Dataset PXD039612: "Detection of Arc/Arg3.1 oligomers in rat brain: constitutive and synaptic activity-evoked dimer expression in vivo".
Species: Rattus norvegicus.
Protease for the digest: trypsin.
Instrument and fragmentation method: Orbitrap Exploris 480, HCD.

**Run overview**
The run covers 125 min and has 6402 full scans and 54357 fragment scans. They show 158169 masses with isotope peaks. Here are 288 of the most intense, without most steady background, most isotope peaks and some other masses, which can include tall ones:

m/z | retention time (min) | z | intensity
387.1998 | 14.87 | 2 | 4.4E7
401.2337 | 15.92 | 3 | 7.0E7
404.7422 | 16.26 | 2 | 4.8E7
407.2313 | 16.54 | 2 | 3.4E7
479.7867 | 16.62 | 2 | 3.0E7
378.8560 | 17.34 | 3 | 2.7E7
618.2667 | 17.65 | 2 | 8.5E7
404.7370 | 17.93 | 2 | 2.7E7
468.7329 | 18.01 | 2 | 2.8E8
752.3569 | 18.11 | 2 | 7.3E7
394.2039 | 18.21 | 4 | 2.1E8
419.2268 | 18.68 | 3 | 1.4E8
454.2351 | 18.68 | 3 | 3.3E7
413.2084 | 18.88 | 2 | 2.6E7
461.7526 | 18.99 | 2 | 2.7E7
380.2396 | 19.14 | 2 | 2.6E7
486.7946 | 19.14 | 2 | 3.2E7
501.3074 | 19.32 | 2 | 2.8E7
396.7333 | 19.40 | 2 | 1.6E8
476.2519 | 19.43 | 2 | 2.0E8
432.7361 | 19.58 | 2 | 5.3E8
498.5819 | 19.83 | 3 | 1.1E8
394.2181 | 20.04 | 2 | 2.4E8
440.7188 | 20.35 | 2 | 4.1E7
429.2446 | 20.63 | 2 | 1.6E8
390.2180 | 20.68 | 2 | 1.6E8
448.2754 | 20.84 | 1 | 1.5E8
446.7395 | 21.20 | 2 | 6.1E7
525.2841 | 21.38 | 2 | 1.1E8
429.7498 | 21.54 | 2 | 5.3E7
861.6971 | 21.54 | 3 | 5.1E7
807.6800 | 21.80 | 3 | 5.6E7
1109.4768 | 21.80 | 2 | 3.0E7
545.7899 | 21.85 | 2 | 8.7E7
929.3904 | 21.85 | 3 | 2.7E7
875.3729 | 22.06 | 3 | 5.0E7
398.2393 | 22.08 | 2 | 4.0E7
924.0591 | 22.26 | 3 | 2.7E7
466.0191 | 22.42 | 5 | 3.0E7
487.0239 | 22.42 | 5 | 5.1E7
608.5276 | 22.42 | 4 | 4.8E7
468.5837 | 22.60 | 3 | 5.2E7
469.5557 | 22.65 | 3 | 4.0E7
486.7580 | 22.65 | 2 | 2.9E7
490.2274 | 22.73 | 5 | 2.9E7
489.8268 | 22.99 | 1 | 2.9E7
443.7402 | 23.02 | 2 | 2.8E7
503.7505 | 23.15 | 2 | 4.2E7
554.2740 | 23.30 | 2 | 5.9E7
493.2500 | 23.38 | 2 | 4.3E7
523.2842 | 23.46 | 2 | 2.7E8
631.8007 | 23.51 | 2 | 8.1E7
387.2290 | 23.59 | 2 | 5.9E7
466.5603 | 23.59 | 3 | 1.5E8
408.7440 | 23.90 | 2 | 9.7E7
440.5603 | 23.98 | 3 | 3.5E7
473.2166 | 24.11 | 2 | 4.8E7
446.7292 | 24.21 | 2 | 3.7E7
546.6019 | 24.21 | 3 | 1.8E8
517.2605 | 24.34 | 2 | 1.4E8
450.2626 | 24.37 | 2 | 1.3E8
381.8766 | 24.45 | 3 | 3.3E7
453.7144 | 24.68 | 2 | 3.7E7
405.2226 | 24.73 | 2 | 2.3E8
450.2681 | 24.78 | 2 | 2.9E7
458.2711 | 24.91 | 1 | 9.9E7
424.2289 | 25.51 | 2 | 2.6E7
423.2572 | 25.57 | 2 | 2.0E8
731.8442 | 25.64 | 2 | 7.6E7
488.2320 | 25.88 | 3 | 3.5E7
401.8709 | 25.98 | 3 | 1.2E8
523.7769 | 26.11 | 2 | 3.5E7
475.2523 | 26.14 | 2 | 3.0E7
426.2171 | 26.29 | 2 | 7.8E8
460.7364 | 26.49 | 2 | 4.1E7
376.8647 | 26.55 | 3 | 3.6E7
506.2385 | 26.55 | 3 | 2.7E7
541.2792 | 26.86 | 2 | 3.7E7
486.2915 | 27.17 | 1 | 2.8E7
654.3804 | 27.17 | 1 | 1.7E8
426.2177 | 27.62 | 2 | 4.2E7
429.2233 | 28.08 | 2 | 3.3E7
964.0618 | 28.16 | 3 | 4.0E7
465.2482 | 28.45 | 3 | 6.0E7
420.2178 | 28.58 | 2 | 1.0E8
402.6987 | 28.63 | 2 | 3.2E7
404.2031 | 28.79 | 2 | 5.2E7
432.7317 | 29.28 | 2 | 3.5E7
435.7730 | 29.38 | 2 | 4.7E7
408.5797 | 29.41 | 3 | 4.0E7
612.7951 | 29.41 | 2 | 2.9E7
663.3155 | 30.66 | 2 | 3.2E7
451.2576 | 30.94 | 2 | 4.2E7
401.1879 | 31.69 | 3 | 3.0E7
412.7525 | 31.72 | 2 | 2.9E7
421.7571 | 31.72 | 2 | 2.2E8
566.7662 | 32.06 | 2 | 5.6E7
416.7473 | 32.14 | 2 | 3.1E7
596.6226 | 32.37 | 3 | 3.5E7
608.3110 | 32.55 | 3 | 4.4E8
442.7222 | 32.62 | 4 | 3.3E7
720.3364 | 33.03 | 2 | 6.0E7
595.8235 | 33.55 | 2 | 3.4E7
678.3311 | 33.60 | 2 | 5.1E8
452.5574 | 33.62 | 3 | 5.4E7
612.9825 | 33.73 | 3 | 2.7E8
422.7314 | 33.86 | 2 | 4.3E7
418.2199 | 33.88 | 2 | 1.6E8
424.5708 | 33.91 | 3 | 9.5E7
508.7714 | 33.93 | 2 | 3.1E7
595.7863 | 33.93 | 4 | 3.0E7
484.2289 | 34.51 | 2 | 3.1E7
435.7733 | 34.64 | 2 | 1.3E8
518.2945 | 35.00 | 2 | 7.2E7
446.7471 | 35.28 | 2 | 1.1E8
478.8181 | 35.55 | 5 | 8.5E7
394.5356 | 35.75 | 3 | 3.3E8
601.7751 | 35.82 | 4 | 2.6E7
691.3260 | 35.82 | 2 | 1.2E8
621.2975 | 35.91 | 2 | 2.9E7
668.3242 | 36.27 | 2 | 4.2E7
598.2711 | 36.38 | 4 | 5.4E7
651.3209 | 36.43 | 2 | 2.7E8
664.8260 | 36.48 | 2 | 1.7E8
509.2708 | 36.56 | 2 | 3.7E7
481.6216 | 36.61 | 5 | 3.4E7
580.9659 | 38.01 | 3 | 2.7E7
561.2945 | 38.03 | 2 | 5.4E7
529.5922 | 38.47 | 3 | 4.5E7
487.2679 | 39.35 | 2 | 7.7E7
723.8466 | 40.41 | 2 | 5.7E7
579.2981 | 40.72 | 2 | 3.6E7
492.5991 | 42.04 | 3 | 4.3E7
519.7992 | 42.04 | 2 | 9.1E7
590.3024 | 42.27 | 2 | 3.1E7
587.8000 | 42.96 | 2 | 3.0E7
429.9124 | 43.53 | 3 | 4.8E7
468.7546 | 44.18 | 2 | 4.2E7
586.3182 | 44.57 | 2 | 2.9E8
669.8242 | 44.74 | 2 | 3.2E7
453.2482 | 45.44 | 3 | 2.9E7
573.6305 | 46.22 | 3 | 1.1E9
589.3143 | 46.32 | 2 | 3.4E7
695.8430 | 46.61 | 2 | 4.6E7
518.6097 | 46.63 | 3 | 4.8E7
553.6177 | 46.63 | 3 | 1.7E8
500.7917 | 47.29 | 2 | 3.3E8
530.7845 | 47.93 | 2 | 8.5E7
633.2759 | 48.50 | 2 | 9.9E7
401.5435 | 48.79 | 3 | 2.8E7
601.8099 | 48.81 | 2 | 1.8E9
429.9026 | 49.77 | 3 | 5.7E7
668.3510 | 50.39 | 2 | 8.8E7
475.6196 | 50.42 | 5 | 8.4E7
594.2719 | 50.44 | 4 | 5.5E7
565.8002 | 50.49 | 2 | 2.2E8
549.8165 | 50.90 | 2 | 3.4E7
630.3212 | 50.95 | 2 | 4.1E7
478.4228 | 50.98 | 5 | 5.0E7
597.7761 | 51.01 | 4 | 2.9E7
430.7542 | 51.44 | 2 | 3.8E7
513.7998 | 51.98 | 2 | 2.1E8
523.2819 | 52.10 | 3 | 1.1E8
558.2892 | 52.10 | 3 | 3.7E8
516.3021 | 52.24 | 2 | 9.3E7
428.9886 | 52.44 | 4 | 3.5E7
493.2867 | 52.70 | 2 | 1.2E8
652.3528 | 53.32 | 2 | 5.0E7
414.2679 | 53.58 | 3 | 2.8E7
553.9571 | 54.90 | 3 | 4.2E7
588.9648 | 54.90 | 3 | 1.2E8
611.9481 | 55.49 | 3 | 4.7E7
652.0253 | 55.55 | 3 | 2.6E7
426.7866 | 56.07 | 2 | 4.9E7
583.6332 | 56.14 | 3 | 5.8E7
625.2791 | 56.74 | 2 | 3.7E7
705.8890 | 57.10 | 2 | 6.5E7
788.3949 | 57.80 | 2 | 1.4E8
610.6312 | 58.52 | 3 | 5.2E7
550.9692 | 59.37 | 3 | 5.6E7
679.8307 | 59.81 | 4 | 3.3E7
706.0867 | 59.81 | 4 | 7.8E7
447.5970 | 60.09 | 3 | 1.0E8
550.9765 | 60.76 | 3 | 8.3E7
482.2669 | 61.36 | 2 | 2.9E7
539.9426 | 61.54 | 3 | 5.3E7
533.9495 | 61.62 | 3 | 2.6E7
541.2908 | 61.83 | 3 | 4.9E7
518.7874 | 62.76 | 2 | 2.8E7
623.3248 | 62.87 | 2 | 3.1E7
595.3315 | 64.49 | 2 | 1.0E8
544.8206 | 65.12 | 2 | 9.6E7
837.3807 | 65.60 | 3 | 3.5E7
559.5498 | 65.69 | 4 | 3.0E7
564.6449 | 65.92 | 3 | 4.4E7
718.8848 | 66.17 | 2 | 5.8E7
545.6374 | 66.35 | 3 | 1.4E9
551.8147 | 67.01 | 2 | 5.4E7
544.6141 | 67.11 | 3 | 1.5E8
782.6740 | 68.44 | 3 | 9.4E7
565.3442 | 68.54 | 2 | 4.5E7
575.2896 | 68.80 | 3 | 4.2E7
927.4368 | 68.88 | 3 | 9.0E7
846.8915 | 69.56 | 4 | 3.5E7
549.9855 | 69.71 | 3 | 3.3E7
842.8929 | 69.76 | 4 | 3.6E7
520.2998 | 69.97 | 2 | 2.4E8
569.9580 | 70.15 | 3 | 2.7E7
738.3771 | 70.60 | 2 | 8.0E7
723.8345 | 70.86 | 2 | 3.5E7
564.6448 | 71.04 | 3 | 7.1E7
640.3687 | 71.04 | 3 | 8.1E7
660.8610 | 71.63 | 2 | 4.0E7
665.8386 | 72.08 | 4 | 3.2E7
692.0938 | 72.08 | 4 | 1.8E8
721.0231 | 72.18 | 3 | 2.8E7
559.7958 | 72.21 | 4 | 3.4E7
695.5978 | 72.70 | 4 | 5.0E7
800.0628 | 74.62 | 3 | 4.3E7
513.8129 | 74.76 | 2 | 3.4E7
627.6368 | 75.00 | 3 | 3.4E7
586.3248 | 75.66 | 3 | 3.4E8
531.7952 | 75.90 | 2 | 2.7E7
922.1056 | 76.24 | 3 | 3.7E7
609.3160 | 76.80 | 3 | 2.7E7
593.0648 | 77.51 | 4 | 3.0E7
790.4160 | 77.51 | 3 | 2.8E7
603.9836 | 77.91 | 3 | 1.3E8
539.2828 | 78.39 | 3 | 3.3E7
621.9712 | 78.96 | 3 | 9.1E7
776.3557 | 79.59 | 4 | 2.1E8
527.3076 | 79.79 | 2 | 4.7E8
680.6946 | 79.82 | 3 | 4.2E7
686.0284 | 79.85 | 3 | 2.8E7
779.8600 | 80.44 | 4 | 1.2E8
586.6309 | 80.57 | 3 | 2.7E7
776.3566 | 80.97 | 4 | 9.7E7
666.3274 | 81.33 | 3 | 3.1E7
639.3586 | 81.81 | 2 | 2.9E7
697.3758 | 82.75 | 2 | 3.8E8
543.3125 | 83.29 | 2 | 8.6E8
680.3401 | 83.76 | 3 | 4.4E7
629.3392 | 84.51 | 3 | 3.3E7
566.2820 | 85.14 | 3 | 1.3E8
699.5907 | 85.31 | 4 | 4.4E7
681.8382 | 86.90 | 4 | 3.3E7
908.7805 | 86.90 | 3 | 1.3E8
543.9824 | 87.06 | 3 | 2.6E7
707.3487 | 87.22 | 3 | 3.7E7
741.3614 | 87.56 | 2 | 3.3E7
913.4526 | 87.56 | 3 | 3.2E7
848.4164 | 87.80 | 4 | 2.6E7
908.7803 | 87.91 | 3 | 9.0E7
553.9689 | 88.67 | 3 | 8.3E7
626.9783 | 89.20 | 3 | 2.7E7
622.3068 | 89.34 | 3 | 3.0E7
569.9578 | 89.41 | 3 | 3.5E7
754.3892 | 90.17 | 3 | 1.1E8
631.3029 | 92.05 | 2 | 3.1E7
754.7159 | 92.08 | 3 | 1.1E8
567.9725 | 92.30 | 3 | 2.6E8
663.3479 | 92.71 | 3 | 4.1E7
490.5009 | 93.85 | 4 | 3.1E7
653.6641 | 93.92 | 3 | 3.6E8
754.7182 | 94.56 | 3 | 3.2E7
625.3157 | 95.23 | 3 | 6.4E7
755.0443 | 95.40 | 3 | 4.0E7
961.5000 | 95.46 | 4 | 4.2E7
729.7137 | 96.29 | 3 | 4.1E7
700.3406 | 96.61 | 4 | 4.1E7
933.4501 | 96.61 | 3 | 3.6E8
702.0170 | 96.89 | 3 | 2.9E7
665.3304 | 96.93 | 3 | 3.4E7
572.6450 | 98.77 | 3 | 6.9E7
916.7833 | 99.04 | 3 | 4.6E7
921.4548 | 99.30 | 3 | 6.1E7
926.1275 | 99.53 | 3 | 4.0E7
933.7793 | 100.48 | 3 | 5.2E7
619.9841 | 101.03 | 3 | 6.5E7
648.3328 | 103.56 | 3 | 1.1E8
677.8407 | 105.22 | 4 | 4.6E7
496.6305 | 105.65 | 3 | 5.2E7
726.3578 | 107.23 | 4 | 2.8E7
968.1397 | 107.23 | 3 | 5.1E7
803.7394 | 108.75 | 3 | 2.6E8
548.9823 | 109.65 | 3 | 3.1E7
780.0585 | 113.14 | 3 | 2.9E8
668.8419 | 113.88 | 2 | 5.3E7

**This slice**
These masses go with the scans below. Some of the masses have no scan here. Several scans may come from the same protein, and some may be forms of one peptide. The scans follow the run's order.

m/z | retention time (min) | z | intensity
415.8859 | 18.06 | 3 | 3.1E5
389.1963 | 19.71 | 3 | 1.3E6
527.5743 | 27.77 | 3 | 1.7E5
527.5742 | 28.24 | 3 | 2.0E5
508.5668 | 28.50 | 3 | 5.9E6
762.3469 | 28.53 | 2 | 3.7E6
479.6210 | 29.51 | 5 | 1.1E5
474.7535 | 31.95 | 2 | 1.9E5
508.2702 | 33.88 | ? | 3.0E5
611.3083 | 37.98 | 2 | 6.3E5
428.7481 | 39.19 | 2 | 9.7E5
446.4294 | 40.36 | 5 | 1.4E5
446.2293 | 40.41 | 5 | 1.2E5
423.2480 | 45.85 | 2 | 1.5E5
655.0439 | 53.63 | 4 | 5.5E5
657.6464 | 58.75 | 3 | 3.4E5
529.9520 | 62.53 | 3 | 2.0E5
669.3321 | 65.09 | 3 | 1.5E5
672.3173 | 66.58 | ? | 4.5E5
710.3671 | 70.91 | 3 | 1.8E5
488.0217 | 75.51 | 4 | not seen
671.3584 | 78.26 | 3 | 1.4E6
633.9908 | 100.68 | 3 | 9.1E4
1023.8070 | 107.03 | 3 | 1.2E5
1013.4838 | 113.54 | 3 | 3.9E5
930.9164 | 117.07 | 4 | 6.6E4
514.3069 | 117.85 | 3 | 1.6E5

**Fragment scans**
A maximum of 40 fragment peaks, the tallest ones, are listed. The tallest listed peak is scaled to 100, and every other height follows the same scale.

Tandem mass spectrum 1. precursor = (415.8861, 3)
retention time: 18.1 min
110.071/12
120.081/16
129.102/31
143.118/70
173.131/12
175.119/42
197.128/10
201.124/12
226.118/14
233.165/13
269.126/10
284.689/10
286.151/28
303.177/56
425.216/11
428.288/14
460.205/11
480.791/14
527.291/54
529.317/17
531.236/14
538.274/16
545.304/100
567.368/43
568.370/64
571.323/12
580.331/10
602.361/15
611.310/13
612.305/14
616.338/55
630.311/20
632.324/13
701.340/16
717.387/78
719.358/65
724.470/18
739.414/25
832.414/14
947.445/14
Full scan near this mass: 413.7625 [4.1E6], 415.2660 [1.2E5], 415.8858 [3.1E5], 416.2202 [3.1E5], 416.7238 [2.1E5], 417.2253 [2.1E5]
Putative peptide: (cam)-LKDSEAELQR
ID confidence: 85%
Other candidates: n/a
Peaks accounted for:
- y(4), 545.304
- a(1), 143.118
- y(2), 303.177
- y(5), 616.338
- y(4)-H2O, 527.291
- y(1), 175.119
- y(2)-NH3, 286.151
- b(5), 630.311
- b(6), 701.340
- y(9)^2+, 538.274
- y(8), 947.445
- b(5)-H2O, 612.305
- y(7), 832.414
- int. KDSE, 460.205

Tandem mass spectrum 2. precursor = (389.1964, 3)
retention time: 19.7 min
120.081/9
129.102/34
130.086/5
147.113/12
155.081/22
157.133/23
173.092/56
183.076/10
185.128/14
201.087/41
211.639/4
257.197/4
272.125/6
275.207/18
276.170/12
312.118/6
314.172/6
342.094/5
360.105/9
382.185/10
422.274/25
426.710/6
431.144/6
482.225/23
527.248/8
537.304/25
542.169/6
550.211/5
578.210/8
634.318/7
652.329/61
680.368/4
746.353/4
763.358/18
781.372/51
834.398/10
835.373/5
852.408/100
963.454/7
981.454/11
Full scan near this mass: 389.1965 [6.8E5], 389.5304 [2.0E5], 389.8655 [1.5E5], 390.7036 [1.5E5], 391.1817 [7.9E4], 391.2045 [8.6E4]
Putative peptide: LAEAEDDFKK
ID confidence: 99%
Other candidates: n/a
Peaks accounted for:
- y(7), 852.408
- y(5), 652.329
- int. AE-CO, 173.092
- y(6), 781.372
- int. AE, 201.087
- y(1)-H2O, 129.102
- y(4), 537.304
- y(3), 422.274
- y(8)-H2O^2+, 482.225
- a(2), 157.133
- y(6)-H2O, 763.358
- y(2), 275.207
- b(2), 185.128
- int. FK, 276.170
- y(1), 147.113
- y(8), 981.454
- y(6)-H2O^2+, 382.185
- y(7)-H2O, 834.398
- int. AE-H2O, 183.076
- int. EDD, 360.105
- immonium F, 120.081
- y(5)-H2O, 634.318
- int. AEA, 272.125
- y(7)^2+, 426.710
- b(3), 314.172
- int. EDD-H2O, 342.094
- y(7)-NH3, 835.373
- y(1)-NH3, 130.086
- y(2)-H2O, 257.197
- y(3)^2+, 211.639

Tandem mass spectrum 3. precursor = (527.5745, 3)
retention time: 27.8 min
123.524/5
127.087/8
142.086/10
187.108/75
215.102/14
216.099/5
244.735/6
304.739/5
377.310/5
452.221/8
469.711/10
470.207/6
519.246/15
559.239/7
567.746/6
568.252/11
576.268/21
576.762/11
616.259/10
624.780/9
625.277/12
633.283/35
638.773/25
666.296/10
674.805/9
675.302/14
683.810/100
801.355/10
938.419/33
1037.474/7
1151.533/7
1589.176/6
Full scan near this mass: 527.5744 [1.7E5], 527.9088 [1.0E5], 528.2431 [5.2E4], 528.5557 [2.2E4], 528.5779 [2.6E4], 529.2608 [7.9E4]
Putative peptide: DVTNNVHYE(cam)NYR
ID confidence: 70%
Other candidates: n/a
Peaks accounted for:
- y(10)^2+, 683.810
- a(2), 187.108
- y(9)^2+, 633.283
- y(6), 938.419
- y(8)^2+, 576.268
- y(7)^2+, 519.246
- b(2), 215.102
- y(10)-NH3^2+, 675.302
- y(9)-NH3^2+ iso1, 625.277
- y(6)^2+, 469.711
- y(5), 801.355
- y(9)-NH3^2+, 624.780
- y(10)-H2O^2+, 674.805
- y(3), 452.221
- y(7), 1037.474
- y(8), 1151.533
- y(8)-NH3^2+, 567.746
- int. TN, 216.099

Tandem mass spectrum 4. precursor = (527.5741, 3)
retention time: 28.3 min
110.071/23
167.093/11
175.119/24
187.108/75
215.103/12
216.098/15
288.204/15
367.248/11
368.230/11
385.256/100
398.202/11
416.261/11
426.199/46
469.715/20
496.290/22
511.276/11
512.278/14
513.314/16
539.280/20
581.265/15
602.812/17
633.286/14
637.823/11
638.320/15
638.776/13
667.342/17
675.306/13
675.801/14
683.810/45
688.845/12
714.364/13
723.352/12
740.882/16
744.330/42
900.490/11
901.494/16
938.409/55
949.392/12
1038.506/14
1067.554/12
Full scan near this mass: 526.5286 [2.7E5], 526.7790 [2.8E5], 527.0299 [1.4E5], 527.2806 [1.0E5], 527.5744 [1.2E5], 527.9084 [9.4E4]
Putative peptide: DVTNNVH(cam)YENYR
ID confidence: 90%
Other candidates: n/a
Peaks accounted for:
- a(2), 187.108
- y(6), 938.409
- y(10)^2+, 683.810
- y(5), 744.330
- y(1), 175.119
- immonium H, 110.071
- y(4), 581.265
- y(9)^2+, 633.286
- b(2), 215.103

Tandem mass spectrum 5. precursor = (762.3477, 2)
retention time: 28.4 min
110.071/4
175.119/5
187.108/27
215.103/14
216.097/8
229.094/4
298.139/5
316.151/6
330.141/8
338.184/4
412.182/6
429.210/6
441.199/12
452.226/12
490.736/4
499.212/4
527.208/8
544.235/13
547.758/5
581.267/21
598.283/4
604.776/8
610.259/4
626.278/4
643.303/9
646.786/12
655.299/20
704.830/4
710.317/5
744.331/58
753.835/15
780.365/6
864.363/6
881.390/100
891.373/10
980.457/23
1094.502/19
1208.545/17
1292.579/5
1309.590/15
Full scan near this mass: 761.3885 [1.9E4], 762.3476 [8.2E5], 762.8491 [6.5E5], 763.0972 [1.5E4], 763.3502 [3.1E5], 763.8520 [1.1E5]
Against scan 4, the neutral mass is about 57.02 Da lighter. The peaks in common include that scan's b(2), y(1), y(4) and y(5). Moved by the same mass, divided by the ion's charge: that scan's y(6) to 881.390, y(9)^2+ to 604.776, y(10)^2+ to 655.299.
Putative peptide: DVTNNVHYENYR
ID confidence: 99%
Other candidates: n/a
Peaks accounted for:
- y(6), 881.390
- y(5), 744.331
- a(2), 187.108
- y(7), 980.457
- y(4), 581.267
- y(10)^2+, 655.299
- y(8), 1094.502
- y(9), 1208.545
- prec-NH3^2+, 753.835
- y(10), 1309.590
- b(2), 215.103
- b(5), 544.235
- y(6)^2+, 441.199
- y(3), 452.226
- y(10)-NH3^2+, 646.786
- b(6), 643.303
- int. TNN, 330.141
- b(5)-NH3, 527.208
- y(9)^2+, 604.776
- int. TN, 216.097
- b(3), 316.151
- b(7), 780.365
- y(6)-NH3, 864.363
- int. VTNN, 429.210
- b(4)-H2O, 412.182
- y(8)^2+, 547.758
- b(3)-H2O, 298.139
- y(1), 175.119
- y(2), 338.184
- int. NN, 229.094
- y(7)^2+, 490.736
- b(6)-NH3, 626.278
- immonium H, 110.071
- y(11)^2+, 704.830

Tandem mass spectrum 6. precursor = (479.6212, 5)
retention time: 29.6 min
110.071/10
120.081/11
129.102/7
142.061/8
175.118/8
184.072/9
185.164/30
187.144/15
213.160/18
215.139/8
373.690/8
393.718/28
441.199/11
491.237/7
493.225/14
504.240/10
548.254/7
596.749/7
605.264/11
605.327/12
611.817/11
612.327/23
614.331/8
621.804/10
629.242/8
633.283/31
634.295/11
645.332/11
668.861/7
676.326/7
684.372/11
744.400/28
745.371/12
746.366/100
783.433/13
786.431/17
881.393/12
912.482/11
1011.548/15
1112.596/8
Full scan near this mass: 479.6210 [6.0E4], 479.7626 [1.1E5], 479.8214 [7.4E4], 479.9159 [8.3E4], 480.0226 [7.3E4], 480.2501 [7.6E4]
Compared with scan 5, the neutral mass is about 870.39 Da heavier. The peaks in common include that scan's y(1), y(6) and y(6)^2+.
Putative peptide: THM(ox)QDLKDVTNN(deam)VHYENYR
ID confidence: 55%
Other candidates: THM(ox)QDLKDVTN(deam)NVHYENYR, probability 25%
Peaks accounted for (best match):
- b(8)^2+, 493.225
- y(6), 881.393
- y(9)^2+, 605.264
- y(6)^2+, 441.199
- immonium H, 110.071
- y(1), 175.118
- b(5), 629.242
- y(9)-NH3^2+, 596.749
- y(8)^2+, 548.254

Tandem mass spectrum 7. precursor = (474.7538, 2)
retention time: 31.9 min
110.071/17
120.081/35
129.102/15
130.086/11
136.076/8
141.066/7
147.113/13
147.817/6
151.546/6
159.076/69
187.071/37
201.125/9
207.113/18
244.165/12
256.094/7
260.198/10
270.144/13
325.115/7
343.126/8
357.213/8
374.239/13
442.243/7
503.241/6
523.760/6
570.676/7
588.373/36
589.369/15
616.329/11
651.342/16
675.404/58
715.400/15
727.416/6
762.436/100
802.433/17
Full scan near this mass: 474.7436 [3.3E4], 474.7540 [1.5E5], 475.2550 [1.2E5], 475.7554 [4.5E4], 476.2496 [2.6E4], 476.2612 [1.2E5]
Putative peptide: DASSLTNLK
ID confidence: 99%
Other candidates: n/a
Peaks accounted for:
- y(7), 762.436
- a(2), 159.076
- y(6), 675.404
- b(2), 187.071
- y(5), 588.373
- y(1)-H2O, 129.102
- y(3), 374.239
- y(1), 147.113
- y(1)-NH3, 130.086
- y(2), 260.198
- int. SL, 201.125
- y(3)-NH3, 357.213
- b(4)-H2O, 343.126
- b(3)-H2O, 256.094

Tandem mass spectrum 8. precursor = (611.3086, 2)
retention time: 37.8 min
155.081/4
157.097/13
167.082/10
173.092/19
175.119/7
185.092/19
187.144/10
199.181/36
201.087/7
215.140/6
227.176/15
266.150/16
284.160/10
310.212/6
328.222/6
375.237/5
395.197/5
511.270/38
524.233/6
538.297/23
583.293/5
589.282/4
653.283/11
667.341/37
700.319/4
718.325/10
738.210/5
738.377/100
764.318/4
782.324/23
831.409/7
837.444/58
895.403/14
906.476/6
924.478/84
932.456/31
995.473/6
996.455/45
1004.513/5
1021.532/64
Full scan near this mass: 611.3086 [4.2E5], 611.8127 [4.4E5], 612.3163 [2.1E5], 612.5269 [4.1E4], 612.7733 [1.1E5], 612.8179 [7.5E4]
Putative peptide: AEPSVAEYTVR
ID confidence: 99%
Other candidates: n/a
Peaks accounted for:
- y(6), 738.377
- y(8), 924.478
- y(9), 1021.532
- y(7), 837.444
- y(9)^2+, 511.270
- y(5), 667.341
- y(4), 538.297
- int. PS, 185.092
- a(2), 173.092
- int. PSV-H2O, 266.150
- int. PS-CO, 157.097
- int. PSV, 284.160
- int. PS-H2O, 167.082
- y(1), 175.119
- b(2), 201.087
- y(8)-H2O, 906.476
- y(3), 375.237
- y(9)-NH3, 1004.513

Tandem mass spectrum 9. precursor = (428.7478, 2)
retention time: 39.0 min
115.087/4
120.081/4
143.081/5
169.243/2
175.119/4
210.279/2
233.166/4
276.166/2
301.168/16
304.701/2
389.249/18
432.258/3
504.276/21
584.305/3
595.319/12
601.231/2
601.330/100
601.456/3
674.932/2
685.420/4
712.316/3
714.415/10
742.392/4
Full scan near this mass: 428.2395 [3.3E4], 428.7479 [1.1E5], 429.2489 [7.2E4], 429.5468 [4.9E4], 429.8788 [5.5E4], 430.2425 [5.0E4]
Putative peptide: AALPDLTR
ID confidence: 99%
Other candidates: n/a
Peaks accounted for:
- y(5), 601.330
- y(4), 504.276
- y(3), 389.249
- y(5)^2+, 301.168
- y(6), 714.415
- b(2), 143.081
- y(1), 175.119
- a(2), 115.087
- y(5)-NH3, 584.305
- y(2), 276.166

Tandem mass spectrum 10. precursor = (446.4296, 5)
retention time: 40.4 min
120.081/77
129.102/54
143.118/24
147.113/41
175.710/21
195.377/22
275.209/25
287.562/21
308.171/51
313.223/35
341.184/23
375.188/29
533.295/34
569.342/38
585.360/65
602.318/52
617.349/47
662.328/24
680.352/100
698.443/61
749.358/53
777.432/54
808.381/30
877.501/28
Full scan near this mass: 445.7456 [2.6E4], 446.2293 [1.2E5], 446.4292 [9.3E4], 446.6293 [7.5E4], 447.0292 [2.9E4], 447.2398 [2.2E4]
Putative peptide: KLALQWHPDNFQSEEEKK as its M+1 isotope
ID confidence: 90%
Other candidates: n/a
Peaks accounted for:
- immonium F, 120.081
- y(1)-H2O, 129.102
- y(6), 749.358
- b(10)^2+, 602.318
- y(1), 147.113
- b(3), 313.223
- y(4), 533.295
- y(6)^2+, 375.188
- b(7), 877.501
- y(2), 275.209
- y(5), 662.328

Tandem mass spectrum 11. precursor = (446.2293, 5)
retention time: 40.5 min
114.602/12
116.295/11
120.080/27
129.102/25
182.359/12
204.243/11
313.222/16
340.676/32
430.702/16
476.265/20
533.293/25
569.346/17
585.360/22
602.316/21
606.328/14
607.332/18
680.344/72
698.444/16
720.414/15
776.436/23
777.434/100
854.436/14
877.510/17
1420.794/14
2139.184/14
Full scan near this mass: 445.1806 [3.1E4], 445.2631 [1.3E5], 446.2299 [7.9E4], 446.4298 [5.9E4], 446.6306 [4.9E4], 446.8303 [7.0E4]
Putative peptide: KLALQWHPDNFQSEEEKK
ID confidence: 60%
Other candidates: n/a
Peaks accounted for:
- immonium F, 120.080
- y(4), 533.293
- y(1)-H2O, 129.102
- b(10)^2+, 602.316
- b(7), 877.510
- b(3), 313.222
- y(7)-NH3^2+, 430.702

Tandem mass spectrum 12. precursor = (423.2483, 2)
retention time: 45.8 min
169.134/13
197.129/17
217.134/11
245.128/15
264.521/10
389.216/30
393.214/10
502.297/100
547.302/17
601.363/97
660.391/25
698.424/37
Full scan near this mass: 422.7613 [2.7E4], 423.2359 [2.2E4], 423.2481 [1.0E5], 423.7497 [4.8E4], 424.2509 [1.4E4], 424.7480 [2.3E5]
Putative peptide: FPVIVDR
ID confidence: 99%
Other candidates: n/a
Peaks accounted for:
- y(4), 502.297
- y(5), 601.363
- y(6), 698.424
- y(3), 389.216
- int. PV, 197.129
- b(2), 245.128
- int. PV-CO, 169.134
- a(2), 217.134

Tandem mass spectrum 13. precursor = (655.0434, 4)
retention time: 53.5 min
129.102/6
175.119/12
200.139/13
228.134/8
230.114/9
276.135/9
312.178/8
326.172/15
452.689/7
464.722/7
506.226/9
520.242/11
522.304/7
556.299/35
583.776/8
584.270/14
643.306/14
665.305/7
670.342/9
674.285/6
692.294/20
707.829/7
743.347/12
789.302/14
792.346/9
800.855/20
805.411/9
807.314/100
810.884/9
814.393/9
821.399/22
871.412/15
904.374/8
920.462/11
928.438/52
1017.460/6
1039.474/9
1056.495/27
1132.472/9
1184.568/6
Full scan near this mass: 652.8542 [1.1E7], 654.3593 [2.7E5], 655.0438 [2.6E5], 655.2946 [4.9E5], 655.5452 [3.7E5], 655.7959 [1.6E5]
Putative peptide: KFDDGEDPLDAETQQGGGSNPFHR
ID confidence: 99%
Other candidates: n/a
Peaks accounted for:
- b(7), 807.314
- y(9), 928.438
- y(4), 556.299
- y(10), 1056.495
- b(6), 692.294
- y(15)^2+, 800.855
- y(8), 871.412
- int. DPL, 326.172
- y(12)^2+, 643.306
- y(11)-NH3^2+, 584.270
- b(7)-H2O, 789.302
- y(14)^2+, 743.347
- y(1), 175.119
- y(10)-NH3^2+, 520.242
- b(10), 1132.472
- y(7), 814.393
- y(15)-NH3^2+, 792.346
- int. TQ, 230.114
- b(4), 506.226
- y(10)-NH3, 1039.474
- y(5), 670.342
- b(8), 904.374
- y(2), 312.178
- y(11)-H2O^2+, 583.776
- y(13)^2+, 707.829
- b(8)^2+, 452.689
- y(9)^2+, 464.722
- y(11), 1184.568
- b(9), 1017.460
- b(6)-H2O, 674.285

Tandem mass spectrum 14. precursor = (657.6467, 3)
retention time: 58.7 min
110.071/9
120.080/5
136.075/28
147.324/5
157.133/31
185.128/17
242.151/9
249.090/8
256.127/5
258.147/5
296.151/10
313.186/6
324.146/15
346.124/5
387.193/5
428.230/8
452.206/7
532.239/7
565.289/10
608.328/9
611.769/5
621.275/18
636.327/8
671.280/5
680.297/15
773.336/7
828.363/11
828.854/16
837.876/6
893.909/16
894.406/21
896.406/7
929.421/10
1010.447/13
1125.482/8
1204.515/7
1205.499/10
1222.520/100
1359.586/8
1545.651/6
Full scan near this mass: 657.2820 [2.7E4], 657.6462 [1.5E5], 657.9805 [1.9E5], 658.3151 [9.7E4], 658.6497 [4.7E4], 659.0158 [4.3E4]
Putative peptide: LALQWHPDNFQSEEEK
ID confidence: 99%
Other candidates: n/a
Peaks accounted for:
- y(10), 1222.520
- a(2), 157.133
- y(14)^2+ iso1, 894.406
- y(5), 621.275
- b(2), 185.128
- y(14)^2+, 893.909
- y(13)-NH3^2+, 828.854
- y(11)^2+, 680.297
- int. WH, 324.146
- y(8), 1010.447
- y(13)-H2O^2+, 828.363
- y(15)^2+, 929.421
- y(10)-NH3, 1205.499
- int. LQWH, 565.289
- int. WH-CO, 296.151
- immonium H, 110.071
- int. LQ, 242.151
- y(11), 1359.586
- int. LQW, 428.230
- y(9), 1125.482
- int. QWH, 452.206
- y(7), 896.406
- y(10)-H2O, 1204.515
- y(12)^2+, 773.336
- int. ALQ, 313.186
- y(12), 1545.651
- y(3)-H2O, 387.193
- y(11)-H2O^2+, 671.280
- int. SEE, 346.124
- y(2)-H2O, 258.147
- y(10)^2+, 611.769
- immonium F, 120.080

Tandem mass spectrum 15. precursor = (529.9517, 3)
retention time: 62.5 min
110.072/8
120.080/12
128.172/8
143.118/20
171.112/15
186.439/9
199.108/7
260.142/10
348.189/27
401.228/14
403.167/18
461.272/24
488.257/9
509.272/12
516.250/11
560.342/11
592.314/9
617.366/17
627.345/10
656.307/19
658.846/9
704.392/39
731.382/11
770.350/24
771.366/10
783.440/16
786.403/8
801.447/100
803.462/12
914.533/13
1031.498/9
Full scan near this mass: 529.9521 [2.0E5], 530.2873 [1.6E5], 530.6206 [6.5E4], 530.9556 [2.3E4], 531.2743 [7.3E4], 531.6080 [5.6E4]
Putative peptide: GLTPTGM(ox)LPSGVLSGGK
ID confidence: 99%
Other candidates: n/a
Peaks accounted for:
- y(9), 801.447
- y(8), 704.392
- y(4), 348.189
- y(5), 461.272
- a(2), 143.118
- b(7)-H2O, 656.307
- int. PTGM(ox), 403.167
- y(7), 617.366
- y(9)-H2O, 783.440
- b(2), 171.112
- y(9)^2+, 401.228
- y(10), 914.533
- b(6)-H2O, 509.272
- int. PTGM(ox)L, 516.250
- y(6), 560.342
- y(14)^2+, 658.846
- int. TP, 199.108

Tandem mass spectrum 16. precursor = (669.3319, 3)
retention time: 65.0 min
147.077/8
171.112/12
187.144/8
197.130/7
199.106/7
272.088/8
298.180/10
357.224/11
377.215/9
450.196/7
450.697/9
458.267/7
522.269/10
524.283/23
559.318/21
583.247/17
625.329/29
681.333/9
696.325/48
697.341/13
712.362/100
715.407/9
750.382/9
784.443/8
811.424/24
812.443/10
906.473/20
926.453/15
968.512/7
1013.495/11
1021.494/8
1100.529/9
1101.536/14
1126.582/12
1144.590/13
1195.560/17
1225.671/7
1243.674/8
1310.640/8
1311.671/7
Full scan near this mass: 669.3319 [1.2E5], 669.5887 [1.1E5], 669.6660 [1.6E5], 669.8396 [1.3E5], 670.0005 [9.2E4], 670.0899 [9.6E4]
Putative peptide: SSGDVHLPISSDVSTFTTR
ID confidence: 99%
Other candidates: n/a
Peaks accounted for:
- y(6), 712.362
- b(7), 696.325
- y(5), 625.329
- y(7), 811.424
- y(4), 524.283
- b(9), 906.473
- b(12), 1195.560
- b(6), 583.247
- y(8), 926.453
- y(9), 1013.495
- y(3), 377.215
- y(10), 1100.529
- y(12), 1310.640
- a(2), 147.077

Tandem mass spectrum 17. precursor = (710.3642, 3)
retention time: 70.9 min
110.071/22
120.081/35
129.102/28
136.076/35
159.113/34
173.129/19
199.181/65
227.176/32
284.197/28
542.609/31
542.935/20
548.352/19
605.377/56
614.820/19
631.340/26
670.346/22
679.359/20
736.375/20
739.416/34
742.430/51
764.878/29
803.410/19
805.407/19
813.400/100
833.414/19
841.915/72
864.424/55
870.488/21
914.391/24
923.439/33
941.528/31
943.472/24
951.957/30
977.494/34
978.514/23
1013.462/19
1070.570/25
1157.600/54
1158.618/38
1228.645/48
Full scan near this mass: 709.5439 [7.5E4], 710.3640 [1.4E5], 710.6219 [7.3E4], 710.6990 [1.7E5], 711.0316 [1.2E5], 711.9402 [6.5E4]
Putative peptide: LLGYGPGDQASEAQHGFLLR
ID confidence: 99%
Other candidates: n/a
Peaks accounted for:
- y(15)^2+, 813.400
- y(16)^2+, 841.915
- a(2), 199.181
- y(5), 605.377
- y(10), 1157.600
- y(6), 742.430
- y(11), 1228.645
- immonium F, 120.081
- immonium Y, 136.076
- y(17)^2+, 923.439
- b(2), 227.176
- y(8), 941.528
- y(18)^2+, 951.957
- y(14)^2+, 764.878
- b(3), 284.197
- y(9), 1070.570
- y(12)-NH3^2+, 670.346
- immonium H, 110.071
- y(7), 870.488
- y(13)^2+, 736.375
- y(16)-NH3^2+, 833.414
- y(4), 548.352
- y(11)^2+, 614.820

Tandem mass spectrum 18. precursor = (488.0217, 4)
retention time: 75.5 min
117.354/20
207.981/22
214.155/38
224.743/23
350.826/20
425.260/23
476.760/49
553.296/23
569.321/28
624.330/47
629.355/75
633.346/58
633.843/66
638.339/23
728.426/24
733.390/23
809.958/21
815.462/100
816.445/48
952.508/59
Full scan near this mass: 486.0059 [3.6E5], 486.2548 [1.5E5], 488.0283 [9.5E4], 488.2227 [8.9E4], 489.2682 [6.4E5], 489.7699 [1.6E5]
Putative peptide: QILESIEAIHSVGFLHR
ID confidence: 90%
Other candidates: n/a
Peaks accounted for:
- y(7), 815.462
- y(5), 629.355
- y(11)^2+ iso1, 633.843
- y(8), 952.508
- y(11)^2+, 633.346
- y(8)^2+, 476.760
- y(11)-H2O^2+, 624.330
- a(2), 214.155
- y(6), 728.426
- b(5)-H2O, 553.296
- y(3), 425.260
- y(13)^2+, 733.390

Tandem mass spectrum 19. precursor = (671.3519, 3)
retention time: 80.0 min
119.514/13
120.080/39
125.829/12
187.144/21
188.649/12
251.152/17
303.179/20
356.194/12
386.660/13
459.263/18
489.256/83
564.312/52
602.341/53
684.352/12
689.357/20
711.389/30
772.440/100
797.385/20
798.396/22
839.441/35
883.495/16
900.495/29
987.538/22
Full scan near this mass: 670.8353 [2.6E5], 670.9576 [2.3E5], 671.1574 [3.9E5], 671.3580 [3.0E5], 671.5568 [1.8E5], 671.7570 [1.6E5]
Putative peptide: LHLAEFQADSQGLLWQR
ID confidence: 99%
Other candidates: n/a
Peaks accounted for:
- y(6), 772.440
- y(3), 489.256
- y(4), 602.341
- b(5), 564.312
- immonium F, 120.080
- b(7), 839.441
- b(6), 711.389
- y(7), 900.495
- y(8), 987.538
- y(2), 303.179
- b(2), 251.152
- y(7)-NH3, 883.495
- b(6)^2+, 356.194

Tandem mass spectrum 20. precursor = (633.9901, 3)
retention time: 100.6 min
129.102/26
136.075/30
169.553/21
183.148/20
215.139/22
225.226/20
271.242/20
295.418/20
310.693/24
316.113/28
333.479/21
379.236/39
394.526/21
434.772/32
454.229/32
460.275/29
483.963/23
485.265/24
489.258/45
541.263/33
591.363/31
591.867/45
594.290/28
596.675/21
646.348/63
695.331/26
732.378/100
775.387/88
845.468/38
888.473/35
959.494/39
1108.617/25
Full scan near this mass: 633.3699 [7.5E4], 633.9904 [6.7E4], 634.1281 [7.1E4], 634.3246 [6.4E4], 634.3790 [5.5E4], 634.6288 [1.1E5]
Putative peptide: (pyro)-QTLQSATVEAIEADEAIK
ID confidence: 90%
Other candidates: n/a
Peaks accounted for:
- y(7), 775.387
- y(6), 646.348
- y(9), 959.494
- y(8), 888.473
- b(5), 541.263
- b(4), 454.229
- y(4), 460.275
- int. EAD, 316.113
- b(6)-H2O, 594.290
- y(1)-H2O, 129.102
- b(7)-H2O, 695.331

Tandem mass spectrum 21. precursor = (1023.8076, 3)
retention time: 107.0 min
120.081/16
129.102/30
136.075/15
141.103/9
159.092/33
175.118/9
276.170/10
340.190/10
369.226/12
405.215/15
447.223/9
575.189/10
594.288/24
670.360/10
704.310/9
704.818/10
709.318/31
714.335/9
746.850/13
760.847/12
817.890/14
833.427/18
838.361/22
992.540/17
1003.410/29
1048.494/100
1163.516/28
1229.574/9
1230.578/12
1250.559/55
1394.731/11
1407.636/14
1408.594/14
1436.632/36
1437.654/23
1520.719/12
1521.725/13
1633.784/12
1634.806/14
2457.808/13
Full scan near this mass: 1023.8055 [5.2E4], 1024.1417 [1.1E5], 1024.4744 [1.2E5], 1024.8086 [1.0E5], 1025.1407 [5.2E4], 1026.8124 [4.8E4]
Putative peptide: not identified

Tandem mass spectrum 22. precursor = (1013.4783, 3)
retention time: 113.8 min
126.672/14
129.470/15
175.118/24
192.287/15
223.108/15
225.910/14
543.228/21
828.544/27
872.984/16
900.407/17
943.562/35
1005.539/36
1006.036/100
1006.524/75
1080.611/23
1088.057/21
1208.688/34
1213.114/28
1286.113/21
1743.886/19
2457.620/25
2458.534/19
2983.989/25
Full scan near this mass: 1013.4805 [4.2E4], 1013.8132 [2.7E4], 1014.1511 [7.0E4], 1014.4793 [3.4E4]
Putative peptide: GC(cam)SYFYSYPAVC(cam)DFLQHN(deam)NLLSILR
ID confidence: 80%
Other candidates: GC(cam)SYFYSYPAVC(cam)DFLQHNN(deam)LLSILR, probability 10%
Peaks accounted for (best match):
- y(17)^2+, 1006.036
- y(8), 943.562
- y(10), 1208.688
- y(7), 828.544
- y(1), 175.118
- y(9), 1080.611
- int. PAVC(cam)D, 543.228
- y(21)^2+, 1286.113
- y(14), 1743.886

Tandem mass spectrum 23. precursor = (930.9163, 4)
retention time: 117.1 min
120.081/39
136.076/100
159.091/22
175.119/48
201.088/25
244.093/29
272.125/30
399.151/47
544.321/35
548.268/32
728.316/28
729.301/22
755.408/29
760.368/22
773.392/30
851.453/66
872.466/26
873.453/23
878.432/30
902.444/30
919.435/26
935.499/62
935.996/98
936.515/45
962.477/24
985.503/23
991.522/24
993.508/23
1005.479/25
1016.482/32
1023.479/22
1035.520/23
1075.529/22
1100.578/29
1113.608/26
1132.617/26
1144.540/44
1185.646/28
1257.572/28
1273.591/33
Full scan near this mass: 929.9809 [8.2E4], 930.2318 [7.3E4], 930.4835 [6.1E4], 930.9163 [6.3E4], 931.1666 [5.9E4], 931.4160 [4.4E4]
Putative peptide: AEAYLIEEMYDEAIQDYEAAQEQNENDQQIR as its M+1 isotope
ID confidence: 90%
Other candidates: n/a
Peaks accounted for:
- immonium Y, 136.076
- y(1), 175.119
- y(9), 1144.540
- y(4), 544.321
- y(10), 1273.591
- b(5), 548.268
- y(8), 1016.482
- y(6), 773.392
- y(7), 902.444
- b(3), 272.125
- b(8), 919.435
- b(2), 201.088

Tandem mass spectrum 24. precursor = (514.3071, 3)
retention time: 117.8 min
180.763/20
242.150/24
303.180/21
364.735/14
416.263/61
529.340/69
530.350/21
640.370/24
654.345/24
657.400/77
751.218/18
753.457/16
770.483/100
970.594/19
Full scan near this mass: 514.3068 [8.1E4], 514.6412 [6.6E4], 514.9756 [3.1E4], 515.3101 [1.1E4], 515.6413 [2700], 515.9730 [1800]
Putative peptide: ETVLQTVLQLIQR
ID confidence: 99%
Other candidates: n/a
Peaks accounted for:
- y(6), 770.483
- y(5), 657.400
- y(4), 529.340
- y(3), 416.263
- b(6)-H2O, 654.345
- y(5)-NH3, 640.370
- int. LQ, 242.150
- y(2), 303.180
- y(8), 970.594
- y(6)-NH3, 753.457

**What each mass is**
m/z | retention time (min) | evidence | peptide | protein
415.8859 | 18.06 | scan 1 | (cam)-LKDSEAELQR | Septin7
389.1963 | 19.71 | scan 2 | LAEAEDDFKK | Dnajc3
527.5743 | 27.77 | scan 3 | DVTNNVHYE(cam)NYR (uncertain) | Septin7, if the peptide is right
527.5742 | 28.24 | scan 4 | DVTNNVH(cam)YENYR | Septin7
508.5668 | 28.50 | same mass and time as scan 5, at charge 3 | DVTNNVHYENYR | Septin7
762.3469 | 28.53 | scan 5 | DVTNNVHYENYR | Septin7
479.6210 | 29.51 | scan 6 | THM(ox)QDLKDVTNN(deam)VHYENYR (uncertain) | Septin7, if the peptide is right
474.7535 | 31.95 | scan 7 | DASSLTNLK | Plppr4
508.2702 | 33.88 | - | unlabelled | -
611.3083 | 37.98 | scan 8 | AEPSVAEYTVR | Dnajc3
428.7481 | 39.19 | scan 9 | AALPDLTR | Dnajc3
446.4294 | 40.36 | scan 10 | KLALQWHPDNFQSEEEKK as its M+1 isotope | Dnajc3
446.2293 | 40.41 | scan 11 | KLALQWHPDNFQSEEEKK (uncertain) | Dnajc3, if the peptide is right
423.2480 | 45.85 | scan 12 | FPVIVDR | Cmpk2
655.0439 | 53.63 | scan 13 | KFDDGEDPLDAETQQGGGSNPFHR | Dnajc3
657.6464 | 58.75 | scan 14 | LALQWHPDNFQSEEEK | Dnajc3
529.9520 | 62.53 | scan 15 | GLTPTGM(ox)LPSGVLSGGK | Ppp3ca
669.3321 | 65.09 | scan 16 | SSGDVHLPISSDVSTFTTR | Picalm
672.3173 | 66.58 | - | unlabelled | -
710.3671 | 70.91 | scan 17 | LLGYGPGDQASEAQHGFLLR | Cmpk2
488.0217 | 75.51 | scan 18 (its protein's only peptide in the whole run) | QILESIEAIHSVGFLHR | Ttbk1 (rests on one peptide)
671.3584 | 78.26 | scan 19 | LHLAEFQADSQGLLWQR | Cmpk2
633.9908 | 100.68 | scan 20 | (pyro)-QTLQSATVEAIEADEAIK | Ppp3ca
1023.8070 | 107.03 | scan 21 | unlabelled | -
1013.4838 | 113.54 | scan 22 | GC(cam)SYFYSYPAVC(cam)DFLQHN(deam)NLLSILR (site uncertain) | Ppp3ca
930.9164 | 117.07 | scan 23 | AEAYLIEEMYDEAIQDYEAAQEQNENDQQIR as its M+1 isotope | Dnajc3
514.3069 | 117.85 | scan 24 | ETVLQTVLQLIQR | Cmpk2

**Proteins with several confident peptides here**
- Scans 1, 4 and 5: 2 peptides of Septin-7 (Septin7, Q9WVC0). These scans cover residues 298-309 and 371-380 of its 436 residues. Scans 3 and 6 may belong here too.
- Scans 2, 8, 9, 10, 13, 14 and 23: 7 peptides of DnaJ homolog subfamily C member 3 (Dnajc3, Q9R0T3). These scans cover residues 89-96, 121-130, 297-307, 347-377, 416-433 and 457-480 of its 504 residues. Scan 11 may belong here too.
- Scans 12, 17, 19 and 24: 4 peptides of UMP-CMP kinase 2, mitochondrial (Cmpk2, D3ZC63). These scans cover residues 115-134, 159-175, 325-331 and 432-444 of its 447 residues.
- Scans 15, 20 and 22: 3 peptides of Protein phosphatase 3 catalytic subunit alpha (Ppp3ca, P63329). These scans cover residues 255-279 and 425-459 of its 521 residues.